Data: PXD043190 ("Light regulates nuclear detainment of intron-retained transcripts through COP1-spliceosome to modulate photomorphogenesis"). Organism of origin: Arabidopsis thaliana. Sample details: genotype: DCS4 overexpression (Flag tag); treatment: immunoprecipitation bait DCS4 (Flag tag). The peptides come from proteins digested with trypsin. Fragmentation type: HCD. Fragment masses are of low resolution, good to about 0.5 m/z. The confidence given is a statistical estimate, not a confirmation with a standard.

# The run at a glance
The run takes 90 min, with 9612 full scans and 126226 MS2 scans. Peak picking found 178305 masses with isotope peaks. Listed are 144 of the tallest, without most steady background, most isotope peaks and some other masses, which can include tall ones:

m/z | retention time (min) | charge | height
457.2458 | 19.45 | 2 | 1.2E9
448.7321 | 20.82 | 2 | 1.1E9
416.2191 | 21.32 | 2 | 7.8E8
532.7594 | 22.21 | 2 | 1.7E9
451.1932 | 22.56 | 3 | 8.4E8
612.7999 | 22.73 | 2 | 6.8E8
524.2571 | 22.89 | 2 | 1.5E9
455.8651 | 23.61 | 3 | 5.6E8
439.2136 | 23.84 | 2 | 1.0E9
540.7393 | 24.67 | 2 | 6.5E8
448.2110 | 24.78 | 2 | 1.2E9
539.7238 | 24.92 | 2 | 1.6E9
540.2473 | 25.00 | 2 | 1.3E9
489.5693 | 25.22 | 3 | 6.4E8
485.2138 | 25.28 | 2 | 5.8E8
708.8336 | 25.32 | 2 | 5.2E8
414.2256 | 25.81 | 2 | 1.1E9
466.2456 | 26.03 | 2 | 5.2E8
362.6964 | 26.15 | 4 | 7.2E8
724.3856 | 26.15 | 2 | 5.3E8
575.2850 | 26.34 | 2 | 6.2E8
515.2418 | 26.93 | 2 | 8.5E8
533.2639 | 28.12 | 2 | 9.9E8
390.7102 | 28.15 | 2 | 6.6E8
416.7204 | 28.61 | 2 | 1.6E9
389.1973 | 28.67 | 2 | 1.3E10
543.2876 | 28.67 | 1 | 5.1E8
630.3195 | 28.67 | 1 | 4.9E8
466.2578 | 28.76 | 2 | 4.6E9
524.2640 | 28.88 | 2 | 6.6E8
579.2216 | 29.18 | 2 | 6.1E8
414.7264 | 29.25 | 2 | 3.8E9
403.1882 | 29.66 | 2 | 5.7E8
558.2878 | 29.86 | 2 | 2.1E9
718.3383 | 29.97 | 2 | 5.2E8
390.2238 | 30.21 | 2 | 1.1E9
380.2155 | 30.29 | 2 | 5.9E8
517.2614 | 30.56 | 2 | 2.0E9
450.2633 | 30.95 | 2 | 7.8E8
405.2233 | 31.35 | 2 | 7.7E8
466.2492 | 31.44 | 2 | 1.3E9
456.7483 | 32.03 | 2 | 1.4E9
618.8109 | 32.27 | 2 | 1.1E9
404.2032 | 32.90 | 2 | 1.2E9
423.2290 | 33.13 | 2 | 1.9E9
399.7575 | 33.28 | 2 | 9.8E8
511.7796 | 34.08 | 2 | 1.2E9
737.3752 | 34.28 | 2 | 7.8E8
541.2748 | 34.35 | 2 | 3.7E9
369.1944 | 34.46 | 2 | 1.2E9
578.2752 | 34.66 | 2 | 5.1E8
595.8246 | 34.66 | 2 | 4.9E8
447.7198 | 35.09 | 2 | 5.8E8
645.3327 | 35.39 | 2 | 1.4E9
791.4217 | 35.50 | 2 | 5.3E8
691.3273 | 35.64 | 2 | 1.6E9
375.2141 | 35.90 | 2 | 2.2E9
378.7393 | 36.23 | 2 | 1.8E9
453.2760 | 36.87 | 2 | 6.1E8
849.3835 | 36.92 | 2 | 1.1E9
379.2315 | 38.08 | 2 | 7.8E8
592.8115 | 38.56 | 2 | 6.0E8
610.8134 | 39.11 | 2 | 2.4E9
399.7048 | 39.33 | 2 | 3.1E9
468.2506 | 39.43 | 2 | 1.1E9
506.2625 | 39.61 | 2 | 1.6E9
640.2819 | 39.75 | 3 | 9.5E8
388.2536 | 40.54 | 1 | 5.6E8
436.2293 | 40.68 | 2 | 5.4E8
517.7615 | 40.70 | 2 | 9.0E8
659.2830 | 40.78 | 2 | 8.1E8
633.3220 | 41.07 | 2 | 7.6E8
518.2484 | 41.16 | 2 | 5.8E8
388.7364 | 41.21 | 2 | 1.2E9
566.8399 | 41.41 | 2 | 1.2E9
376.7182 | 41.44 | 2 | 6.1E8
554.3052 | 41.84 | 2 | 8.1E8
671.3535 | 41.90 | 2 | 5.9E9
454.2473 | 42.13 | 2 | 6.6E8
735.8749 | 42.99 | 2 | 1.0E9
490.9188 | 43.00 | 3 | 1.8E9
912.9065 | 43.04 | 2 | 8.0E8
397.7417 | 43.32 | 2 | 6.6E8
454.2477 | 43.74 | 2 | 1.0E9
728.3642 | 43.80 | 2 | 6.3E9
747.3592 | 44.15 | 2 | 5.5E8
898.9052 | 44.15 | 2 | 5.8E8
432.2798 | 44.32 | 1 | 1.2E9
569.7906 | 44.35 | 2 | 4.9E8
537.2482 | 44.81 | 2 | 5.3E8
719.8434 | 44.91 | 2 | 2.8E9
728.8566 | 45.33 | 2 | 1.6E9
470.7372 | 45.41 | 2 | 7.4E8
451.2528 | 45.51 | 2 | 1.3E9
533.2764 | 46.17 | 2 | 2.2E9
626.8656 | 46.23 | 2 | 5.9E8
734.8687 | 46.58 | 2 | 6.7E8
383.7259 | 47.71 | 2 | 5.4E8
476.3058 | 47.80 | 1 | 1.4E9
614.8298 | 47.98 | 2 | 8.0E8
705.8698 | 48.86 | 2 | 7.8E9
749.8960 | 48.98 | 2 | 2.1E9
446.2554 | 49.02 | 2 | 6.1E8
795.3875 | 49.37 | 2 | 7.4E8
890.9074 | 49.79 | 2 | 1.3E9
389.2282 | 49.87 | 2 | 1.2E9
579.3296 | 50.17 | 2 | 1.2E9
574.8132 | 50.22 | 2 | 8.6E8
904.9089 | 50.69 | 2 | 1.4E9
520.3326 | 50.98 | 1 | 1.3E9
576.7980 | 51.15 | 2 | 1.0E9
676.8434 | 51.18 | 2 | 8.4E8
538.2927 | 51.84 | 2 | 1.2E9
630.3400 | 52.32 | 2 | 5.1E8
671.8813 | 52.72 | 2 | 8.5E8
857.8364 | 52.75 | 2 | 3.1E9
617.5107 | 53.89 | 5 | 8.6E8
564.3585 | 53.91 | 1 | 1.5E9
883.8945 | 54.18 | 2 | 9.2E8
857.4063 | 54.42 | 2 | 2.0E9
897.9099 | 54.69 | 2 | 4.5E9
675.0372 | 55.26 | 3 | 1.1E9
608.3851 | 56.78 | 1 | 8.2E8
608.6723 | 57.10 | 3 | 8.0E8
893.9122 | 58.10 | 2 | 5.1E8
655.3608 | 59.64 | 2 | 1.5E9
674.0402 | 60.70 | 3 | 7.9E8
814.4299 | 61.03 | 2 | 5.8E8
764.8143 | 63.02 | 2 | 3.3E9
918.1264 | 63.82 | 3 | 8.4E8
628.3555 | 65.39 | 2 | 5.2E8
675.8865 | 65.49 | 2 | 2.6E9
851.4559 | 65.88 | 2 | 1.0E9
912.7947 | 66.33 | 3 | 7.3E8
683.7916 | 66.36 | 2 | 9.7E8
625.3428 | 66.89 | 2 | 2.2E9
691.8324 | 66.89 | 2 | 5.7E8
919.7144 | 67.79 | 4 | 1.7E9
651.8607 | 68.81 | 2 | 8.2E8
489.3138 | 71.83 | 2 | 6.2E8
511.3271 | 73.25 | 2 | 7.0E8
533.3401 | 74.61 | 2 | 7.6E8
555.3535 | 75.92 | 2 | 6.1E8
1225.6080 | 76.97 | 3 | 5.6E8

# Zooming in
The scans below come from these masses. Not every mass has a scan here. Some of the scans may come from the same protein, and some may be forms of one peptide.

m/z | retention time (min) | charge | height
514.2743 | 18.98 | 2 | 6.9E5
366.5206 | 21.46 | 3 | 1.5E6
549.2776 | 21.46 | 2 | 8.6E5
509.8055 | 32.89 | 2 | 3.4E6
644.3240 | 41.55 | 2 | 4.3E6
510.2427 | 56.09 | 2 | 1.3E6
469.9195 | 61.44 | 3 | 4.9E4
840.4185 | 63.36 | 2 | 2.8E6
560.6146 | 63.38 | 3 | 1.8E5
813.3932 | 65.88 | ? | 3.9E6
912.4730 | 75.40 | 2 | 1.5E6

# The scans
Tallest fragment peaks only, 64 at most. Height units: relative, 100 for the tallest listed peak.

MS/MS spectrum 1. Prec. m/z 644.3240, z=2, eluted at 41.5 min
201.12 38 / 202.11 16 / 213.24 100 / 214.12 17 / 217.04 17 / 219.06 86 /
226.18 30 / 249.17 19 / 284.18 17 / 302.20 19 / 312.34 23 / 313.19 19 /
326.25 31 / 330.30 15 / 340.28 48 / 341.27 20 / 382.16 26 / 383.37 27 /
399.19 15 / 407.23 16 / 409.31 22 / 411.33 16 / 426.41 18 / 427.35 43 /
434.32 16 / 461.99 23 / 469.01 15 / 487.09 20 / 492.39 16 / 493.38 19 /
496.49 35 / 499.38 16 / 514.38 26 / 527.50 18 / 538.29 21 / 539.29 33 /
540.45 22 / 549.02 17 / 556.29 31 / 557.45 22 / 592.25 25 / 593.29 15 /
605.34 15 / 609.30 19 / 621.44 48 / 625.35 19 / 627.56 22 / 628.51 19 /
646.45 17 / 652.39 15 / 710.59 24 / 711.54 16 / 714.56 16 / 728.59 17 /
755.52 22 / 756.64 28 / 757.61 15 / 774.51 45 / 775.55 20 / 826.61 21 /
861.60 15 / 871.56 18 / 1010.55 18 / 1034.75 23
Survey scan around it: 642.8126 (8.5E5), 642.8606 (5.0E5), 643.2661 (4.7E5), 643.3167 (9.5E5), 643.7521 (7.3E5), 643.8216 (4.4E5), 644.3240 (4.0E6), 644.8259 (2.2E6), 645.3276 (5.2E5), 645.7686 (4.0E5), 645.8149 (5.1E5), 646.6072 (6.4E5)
Sequences that fit:
1. LVLTSPQNSEAE (confidence 98%)
From: glucose-6-phosphate 1-epimerase (At5g66530, Q9FJY6)
Peaks accounted for:
219.06	y2
774.51	y7
213.24	b2
326.25	b3
427.35	b4
514.38	b5
201.12	y2-H2O
409.31	b4-H2O
775.55	y7 isotope

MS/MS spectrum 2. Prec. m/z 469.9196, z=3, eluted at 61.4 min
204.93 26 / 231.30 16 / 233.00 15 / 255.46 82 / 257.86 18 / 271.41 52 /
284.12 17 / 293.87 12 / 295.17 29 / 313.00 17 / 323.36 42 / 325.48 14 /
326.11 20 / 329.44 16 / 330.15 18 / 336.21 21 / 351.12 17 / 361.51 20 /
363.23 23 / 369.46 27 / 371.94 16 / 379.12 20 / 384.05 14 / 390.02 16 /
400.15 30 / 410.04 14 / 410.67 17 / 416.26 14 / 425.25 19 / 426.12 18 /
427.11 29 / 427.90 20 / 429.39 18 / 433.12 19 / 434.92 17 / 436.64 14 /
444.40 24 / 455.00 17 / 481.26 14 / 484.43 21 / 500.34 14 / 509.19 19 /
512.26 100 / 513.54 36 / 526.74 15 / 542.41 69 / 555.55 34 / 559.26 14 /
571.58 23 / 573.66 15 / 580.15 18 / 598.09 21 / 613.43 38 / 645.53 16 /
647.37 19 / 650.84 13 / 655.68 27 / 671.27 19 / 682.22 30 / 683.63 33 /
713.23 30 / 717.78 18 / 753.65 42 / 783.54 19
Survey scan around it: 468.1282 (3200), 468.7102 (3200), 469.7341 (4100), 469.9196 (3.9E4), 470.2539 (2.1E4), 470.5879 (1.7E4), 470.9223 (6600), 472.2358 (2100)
Sequences that fit: unknown

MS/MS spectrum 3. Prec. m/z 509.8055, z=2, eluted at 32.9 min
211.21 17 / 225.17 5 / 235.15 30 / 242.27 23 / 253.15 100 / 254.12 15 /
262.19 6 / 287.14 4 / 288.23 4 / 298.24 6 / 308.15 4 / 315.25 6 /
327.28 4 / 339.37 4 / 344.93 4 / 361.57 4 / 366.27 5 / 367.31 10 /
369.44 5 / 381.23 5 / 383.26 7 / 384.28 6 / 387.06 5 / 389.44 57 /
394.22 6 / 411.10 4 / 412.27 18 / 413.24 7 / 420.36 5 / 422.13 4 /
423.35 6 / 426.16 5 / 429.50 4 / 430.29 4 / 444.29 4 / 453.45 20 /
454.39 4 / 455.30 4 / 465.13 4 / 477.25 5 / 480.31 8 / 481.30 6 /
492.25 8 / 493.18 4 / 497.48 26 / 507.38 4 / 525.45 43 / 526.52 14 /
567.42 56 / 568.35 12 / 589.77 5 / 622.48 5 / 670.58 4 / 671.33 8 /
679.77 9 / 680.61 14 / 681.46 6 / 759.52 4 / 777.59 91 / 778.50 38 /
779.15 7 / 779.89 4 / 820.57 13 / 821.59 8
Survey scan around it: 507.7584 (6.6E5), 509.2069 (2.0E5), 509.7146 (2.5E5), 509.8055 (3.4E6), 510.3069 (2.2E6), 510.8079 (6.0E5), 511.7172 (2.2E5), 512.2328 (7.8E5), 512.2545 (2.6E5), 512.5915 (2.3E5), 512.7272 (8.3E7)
Sequences that fit:
1. IKPISGGIPH (confidence 99%)
From: glucose-6-phosphate 1-epimerase (At5g66530, Q9FJY6)
Peaks accounted for:
253.15	y2
366.27	y3
423.35	y4
480.31	y5
567.42	y6
680.61	y7
777.59	y8
389.44	y8++
453.45	y9++
242.27	b2
339.37	b3
235.15	y2-H2O
759.52	y8-H2O
225.17	b2-NH3
568.35	y6 isotope
681.46	y7 isotope
778.50	y8 isotope

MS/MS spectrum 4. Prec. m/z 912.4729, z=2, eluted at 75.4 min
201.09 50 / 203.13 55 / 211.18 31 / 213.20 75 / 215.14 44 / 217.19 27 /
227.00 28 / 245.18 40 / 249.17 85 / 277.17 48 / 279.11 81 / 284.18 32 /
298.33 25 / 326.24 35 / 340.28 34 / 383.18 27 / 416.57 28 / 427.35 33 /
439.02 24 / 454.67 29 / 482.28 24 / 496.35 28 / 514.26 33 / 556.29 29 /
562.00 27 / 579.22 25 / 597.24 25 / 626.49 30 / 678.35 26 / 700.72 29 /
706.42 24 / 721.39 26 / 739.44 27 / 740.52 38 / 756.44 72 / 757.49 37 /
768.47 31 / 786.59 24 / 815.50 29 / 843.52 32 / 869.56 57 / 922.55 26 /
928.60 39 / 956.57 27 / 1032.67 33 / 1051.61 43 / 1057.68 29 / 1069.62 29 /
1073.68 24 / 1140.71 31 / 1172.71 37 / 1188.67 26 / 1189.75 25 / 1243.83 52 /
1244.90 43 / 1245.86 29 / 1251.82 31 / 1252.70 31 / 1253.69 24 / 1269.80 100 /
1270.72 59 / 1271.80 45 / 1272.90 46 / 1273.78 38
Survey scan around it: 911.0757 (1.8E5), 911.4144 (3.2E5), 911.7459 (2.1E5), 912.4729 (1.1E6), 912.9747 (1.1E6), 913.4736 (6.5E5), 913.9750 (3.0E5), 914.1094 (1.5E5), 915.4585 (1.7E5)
Relative to scan 1, the neutral mass is about 536.30 Da heavier. The peaks in common include that scan's b2, b3, b4 and b5.
Sequences that fit:
1. LVLTSPQNSEAEIYLF (confidence 99%)
From: glucose-6-phosphate 1-epimerase (At5g66530, Q9FJY6)
Peaks accounted for:
279.11	y2
213.20	b2
326.24	b3
427.35	b4
514.26	b5
739.44	b7
1069.62	b10
1140.71	b11
1269.80	b12
496.35	b5-H2O
721.39	b7-H2O
922.55	b9-H2O
298.33	a3
1270.72	b12 isotope

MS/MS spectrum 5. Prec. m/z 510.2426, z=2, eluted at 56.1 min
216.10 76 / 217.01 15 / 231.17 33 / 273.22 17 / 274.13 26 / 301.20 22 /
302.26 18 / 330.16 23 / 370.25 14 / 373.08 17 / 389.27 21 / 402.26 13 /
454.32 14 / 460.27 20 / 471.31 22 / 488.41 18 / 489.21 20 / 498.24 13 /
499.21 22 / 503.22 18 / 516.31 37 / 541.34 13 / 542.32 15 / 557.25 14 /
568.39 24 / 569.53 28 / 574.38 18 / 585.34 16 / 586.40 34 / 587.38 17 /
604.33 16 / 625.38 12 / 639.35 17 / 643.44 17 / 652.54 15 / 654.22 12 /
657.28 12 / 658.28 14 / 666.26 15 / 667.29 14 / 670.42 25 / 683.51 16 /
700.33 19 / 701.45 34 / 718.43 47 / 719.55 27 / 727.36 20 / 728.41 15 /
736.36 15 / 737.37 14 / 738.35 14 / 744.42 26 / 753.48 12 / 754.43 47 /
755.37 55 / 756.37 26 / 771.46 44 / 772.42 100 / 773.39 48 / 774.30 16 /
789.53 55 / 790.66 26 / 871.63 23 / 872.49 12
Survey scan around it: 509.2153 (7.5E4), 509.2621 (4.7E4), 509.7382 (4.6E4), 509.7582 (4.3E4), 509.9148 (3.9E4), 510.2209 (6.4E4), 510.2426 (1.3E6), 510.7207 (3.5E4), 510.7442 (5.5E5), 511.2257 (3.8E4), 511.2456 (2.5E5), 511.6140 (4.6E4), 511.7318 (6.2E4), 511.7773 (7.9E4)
Sequences that fit:
1. NTNWSDAVL (confidence 95%)
From: glucose-6-phosphate 1-epimerase (At5g66530, Q9FJY6)
Peaks accounted for:
231.17	y2
216.10	b2
330.16	b3
516.31	b4
718.43	b6
498.24	b4-H2O
499.21	b4-NH3
585.34	b5-H2O
700.33	b6-H2O
719.55	b6 isotope

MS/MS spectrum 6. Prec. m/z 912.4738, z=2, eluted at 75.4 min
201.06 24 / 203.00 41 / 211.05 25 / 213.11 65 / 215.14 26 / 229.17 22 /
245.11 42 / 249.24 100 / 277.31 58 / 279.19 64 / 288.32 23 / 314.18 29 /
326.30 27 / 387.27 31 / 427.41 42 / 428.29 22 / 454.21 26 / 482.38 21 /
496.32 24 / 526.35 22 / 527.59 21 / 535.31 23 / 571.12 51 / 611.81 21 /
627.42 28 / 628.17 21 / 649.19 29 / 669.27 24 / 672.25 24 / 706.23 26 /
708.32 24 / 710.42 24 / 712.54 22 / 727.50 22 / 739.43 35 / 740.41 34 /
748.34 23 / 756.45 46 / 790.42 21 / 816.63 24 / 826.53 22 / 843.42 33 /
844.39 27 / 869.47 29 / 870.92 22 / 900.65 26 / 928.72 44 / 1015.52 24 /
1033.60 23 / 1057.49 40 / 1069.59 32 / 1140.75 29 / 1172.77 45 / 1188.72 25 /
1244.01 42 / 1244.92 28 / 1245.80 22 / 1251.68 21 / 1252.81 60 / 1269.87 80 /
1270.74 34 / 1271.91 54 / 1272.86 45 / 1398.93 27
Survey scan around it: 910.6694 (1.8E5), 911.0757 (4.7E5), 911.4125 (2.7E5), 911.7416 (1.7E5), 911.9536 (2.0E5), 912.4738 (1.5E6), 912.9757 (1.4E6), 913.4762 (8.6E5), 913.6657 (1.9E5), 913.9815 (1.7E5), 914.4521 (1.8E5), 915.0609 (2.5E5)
Same precursor as scan 4 and at about the same time. The peaks in common include that scan's b2, b3, b4, b7, b10, b11, b12 and y2.
Sequences that fit:
1. LVLTSPQNSEAEIYLF (confidence 99%)
From: glucose-6-phosphate 1-epimerase (At5g66530, Q9FJY6)
Peaks accounted for:
279.19	y2
213.11	b2
326.30	b3
427.41	b4
739.43	b7
1069.59	b10
1140.75	b11
1269.87	b12
496.32	b5-H2O
1251.68	b12-H2O
1270.74	b12 isotope

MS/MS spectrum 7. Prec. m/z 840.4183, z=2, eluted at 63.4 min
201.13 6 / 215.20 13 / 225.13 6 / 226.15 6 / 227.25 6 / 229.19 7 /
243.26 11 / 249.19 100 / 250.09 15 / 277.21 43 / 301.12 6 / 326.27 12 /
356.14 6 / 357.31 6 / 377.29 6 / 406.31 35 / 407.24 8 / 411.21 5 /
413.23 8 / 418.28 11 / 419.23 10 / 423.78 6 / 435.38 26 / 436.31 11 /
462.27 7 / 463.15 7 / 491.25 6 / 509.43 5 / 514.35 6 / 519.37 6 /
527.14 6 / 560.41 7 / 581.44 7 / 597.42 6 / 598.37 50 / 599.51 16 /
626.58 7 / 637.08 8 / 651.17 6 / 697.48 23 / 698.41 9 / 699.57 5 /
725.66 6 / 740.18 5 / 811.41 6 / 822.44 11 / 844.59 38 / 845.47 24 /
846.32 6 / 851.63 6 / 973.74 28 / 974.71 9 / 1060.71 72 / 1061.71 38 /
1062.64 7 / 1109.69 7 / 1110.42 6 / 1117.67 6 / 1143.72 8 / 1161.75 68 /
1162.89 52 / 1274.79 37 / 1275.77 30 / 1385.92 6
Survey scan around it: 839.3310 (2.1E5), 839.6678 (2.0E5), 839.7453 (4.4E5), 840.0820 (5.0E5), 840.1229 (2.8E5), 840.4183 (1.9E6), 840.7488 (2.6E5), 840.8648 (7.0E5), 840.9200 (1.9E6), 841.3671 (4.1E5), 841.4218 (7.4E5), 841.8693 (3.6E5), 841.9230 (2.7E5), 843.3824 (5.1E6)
Sequences that fit:
1. YIELTSEFVYPYR (confidence 99%)
From: Pyrophosphate--fructose 6-phosphate 1-phosphotransferase subunit beta 2 (PFP-BETA2, F4JGR5)
Peaks accounted for:
435.38	y3
598.37	y4
697.48	y5
844.59	y6
973.74	y7
1060.71	y8
1161.75	y9
1274.79	y10
277.21	b2
406.31	b3
519.37	b4
418.28	y3-NH3
1143.72	y9-H2O
1385.92	y11-H2O
249.19	a2
407.24	b3 isotope
436.31	y3 isotope
599.51	y4 isotope
698.41	y5 isotope
845.47	y6 isotope
974.71	y7 isotope
1061.71	y8 isotope
1162.89	y9 isotope
1275.77	y10 isotope

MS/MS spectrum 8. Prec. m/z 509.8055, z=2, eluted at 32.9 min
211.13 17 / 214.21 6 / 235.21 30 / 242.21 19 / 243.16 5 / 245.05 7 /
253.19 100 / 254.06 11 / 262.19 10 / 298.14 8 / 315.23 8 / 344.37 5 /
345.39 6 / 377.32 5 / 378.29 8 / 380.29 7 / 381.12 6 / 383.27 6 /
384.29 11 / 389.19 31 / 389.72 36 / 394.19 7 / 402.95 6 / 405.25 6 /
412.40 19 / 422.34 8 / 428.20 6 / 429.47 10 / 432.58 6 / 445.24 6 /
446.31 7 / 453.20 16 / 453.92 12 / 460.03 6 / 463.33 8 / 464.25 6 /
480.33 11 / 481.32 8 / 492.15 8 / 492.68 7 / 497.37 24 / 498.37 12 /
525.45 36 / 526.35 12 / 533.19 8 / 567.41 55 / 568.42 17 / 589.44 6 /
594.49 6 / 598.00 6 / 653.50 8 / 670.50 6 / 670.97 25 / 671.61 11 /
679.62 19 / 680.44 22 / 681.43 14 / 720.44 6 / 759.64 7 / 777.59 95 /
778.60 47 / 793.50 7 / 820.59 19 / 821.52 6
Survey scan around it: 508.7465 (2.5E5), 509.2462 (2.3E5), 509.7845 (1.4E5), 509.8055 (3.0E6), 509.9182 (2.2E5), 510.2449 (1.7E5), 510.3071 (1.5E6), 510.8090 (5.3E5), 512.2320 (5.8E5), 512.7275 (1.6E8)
Same precursor as scan 3 and at about the same time. The peaks in common include that scan's b2, y2, y5, y6, y7, y8 and y8++.
Sequences that fit:
1. IKPISGGIPH (confidence 99%)
From: glucose-6-phosphate 1-epimerase (At5g66530, Q9FJY6)
Peaks accounted for:
253.19	y2
480.33	y5
567.41	y6
680.44	y7
777.59	y8
389.19	y8++
242.21	b2
653.50	b7
235.21	y2-H2O
405.25	y4-H2O
214.21	a2
568.42	y6 isotope
778.60	y8 isotope

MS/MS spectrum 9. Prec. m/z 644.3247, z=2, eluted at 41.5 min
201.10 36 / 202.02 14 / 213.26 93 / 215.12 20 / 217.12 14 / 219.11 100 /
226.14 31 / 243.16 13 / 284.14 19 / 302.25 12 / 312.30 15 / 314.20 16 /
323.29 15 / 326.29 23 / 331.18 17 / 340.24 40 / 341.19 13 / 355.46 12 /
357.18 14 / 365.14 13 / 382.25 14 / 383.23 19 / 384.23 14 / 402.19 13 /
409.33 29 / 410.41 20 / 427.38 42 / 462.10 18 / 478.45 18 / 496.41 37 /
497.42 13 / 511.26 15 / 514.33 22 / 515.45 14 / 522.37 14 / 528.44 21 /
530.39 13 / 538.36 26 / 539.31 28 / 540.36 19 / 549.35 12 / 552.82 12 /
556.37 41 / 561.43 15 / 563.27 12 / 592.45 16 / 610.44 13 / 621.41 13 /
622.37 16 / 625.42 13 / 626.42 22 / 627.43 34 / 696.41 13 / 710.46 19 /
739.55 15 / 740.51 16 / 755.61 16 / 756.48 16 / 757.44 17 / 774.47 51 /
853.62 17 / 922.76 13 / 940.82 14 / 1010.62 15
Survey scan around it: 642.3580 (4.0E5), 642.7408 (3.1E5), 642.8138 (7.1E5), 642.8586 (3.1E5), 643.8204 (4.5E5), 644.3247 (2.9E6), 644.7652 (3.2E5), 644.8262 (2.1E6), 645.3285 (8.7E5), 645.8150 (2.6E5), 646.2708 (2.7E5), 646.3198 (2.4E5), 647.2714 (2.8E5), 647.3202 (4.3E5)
The same precursor as scan 1 and at about the same time. Recurring here: scan 1's b2, b3, b4, b5, y2 and y7.
Sequences that fit:
1. LVLTSPQNSEAE (confidence 99%)
From: glucose-6-phosphate 1-epimerase (At5g66530, Q9FJY6)
Peaks accounted for:
219.11	y2
549.35	y5
774.47	y7
213.26	b2
326.29	b3
427.38	b4
514.33	b5
739.55	b7
853.62	b8
201.10	y2-H2O
409.33	b4-H2O
496.41	b5-H2O
497.42	b5-H2O isotope

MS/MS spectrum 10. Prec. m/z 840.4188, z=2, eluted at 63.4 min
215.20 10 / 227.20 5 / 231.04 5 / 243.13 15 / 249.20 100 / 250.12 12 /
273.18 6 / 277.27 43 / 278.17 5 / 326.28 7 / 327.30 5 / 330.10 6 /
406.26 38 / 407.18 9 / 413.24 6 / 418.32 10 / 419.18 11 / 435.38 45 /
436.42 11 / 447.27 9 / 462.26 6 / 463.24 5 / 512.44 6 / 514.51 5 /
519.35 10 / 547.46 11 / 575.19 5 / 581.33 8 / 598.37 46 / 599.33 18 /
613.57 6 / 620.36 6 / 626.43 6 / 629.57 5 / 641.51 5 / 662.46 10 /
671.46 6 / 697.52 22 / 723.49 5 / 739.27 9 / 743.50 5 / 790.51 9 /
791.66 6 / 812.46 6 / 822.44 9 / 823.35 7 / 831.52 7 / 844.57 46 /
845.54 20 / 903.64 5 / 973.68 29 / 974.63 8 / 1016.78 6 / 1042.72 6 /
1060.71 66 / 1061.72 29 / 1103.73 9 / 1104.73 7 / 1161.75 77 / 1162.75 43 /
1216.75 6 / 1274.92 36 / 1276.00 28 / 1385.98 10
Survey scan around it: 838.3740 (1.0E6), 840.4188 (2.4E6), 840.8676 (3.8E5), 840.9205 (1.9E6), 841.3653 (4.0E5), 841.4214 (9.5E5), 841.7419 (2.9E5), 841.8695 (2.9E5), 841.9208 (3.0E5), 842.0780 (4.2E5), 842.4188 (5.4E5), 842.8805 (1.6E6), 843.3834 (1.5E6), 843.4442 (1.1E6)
The same precursor as scan 7 and at about the same time. Shared peaks include scan 7's y3, y4, y5, y6, y7, y8, y9 and y10.
Sequences that fit:
1. YIELTSEFVYPYR (confidence 99%)
From: Pyrophosphate--fructose 6-phosphate 1-phosphotransferase subunit beta 2 (PFP-BETA2, F4JGR5)
Peaks accounted for:
435.38	y3
598.37	y4
697.52	y5
844.57	y6
973.68	y7
1060.71	y8
1161.75	y9
1274.92	y10
277.27	b2
406.26	b3
519.35	b4
620.36	b5
418.32	y3-NH3
1042.72	y8-H2O
249.20	a2
581.33	y4-NH3 or y9++
831.52	precursor-H2O++
407.18	b3 isotope
436.42	y3 isotope
599.33	y4 isotope
845.54	y6 isotope
974.63	y7 isotope
1061.72	y8 isotope
1162.75	y9 isotope
1276.00	y10 isotope

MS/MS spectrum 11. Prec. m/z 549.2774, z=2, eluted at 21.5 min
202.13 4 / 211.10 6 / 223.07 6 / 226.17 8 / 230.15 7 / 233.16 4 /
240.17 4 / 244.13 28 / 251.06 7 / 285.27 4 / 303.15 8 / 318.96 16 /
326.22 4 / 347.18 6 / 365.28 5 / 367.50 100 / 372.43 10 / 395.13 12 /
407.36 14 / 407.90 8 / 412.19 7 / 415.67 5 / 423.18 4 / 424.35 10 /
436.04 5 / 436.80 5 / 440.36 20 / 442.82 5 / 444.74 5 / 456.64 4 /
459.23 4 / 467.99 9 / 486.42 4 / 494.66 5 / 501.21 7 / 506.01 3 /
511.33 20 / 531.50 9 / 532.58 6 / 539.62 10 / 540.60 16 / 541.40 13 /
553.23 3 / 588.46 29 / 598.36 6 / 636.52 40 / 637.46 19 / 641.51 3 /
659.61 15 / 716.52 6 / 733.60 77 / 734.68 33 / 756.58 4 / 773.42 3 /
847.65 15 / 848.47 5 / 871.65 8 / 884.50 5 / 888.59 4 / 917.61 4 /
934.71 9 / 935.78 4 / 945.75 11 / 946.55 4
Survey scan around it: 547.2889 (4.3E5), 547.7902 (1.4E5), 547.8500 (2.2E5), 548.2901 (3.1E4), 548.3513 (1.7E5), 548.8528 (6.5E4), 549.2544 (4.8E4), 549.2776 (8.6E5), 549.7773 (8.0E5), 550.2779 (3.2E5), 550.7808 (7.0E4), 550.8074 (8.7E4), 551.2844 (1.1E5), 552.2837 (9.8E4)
Sequences that fit:
1. YSNPPVHGAR (confidence 99%)
From: Aspartate aminotransferase, chloroplastic (ASP5, P46248)
Peaks accounted for:
440.36	y4
539.62	y5
636.52	y6
318.96	y6++
733.60	y7
367.50	y7++
847.65	y8
424.35	y8++
934.71	y9
467.99	y9++
365.28	b3
285.27	y3-H2O
716.52	y7-NH3
917.61	y9-NH3
641.51	b6-NH3
540.60	precursor-H2O++
637.46	y6 isotope
734.68	y7 isotope
848.47	y8 isotope
935.78	y9 isotope

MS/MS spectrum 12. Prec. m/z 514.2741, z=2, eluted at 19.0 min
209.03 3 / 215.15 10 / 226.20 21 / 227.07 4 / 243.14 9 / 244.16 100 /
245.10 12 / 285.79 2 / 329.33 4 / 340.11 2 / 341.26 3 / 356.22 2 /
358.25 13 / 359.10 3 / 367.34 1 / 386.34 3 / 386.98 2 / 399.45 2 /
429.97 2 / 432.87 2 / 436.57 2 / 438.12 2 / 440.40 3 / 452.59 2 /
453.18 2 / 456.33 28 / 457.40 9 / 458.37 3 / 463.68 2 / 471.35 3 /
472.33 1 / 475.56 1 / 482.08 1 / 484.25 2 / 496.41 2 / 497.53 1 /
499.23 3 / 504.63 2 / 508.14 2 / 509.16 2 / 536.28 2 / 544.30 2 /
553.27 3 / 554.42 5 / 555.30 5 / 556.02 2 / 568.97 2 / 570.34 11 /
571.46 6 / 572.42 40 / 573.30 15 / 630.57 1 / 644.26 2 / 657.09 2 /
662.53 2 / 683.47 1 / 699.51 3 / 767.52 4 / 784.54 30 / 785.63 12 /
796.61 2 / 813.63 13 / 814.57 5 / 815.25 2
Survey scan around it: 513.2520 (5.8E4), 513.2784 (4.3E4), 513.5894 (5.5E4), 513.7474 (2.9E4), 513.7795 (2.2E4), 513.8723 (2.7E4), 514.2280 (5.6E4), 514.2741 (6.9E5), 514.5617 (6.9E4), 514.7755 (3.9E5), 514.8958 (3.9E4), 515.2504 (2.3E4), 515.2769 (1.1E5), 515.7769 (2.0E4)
Sequences that fit:
1. TLNKDPDPK (confidence 99%)
From: glucose-6-phosphate 1-epimerase (At5g66530, Q9FJY6)
Peaks accounted for:
244.16	y2
456.33	y4
699.51	y6
813.63	y7
215.15	b2
329.33	b3
457.40	b4
572.42	b5
784.54	b7
226.20	y2-H2O
440.40	b4-NH3
555.30	b5-NH3
767.52	b7-NH3
458.37	b4 isotope
573.30	b5 isotope
785.63	b7 isotope
814.57	y7 isotope

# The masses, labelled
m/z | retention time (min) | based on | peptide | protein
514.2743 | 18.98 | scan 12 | TLNKDPDPK | glucose-6-phosphate 1-epimerase (Q9FJY6)
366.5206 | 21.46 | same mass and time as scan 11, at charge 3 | YSNPPVHGAR | ASP5
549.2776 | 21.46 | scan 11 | YSNPPVHGAR | ASP5
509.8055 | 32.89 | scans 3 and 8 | IKPISGGIPH | glucose-6-phosphate 1-epimerase (Q9FJY6)
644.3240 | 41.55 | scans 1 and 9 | LVLTSPQNSEAE | glucose-6-phosphate 1-epimerase (Q9FJY6)
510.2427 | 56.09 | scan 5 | NTNWSDAVL | glucose-6-phosphate 1-epimerase (Q9FJY6)
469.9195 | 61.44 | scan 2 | unassigned | -
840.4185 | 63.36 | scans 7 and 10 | YIELTSEFVYPYR | PFP-BETA2
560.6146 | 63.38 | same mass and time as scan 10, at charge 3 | YIELTSEFVYPYR | PFP-BETA2
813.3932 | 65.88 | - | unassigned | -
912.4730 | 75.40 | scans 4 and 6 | LVLTSPQNSEAEIYLF | glucose-6-phosphate 1-epimerase (Q9FJY6)

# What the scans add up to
- Scans 1, 3, 4, 5, 6, 8, 9 and 12: 5 peptides of glucose-6-phosphate 1-epimerase (At5g66530, Q9FJY6). These scans cover residues 48-63, 90-99, 206-214 and 257-265 of its 307 residues.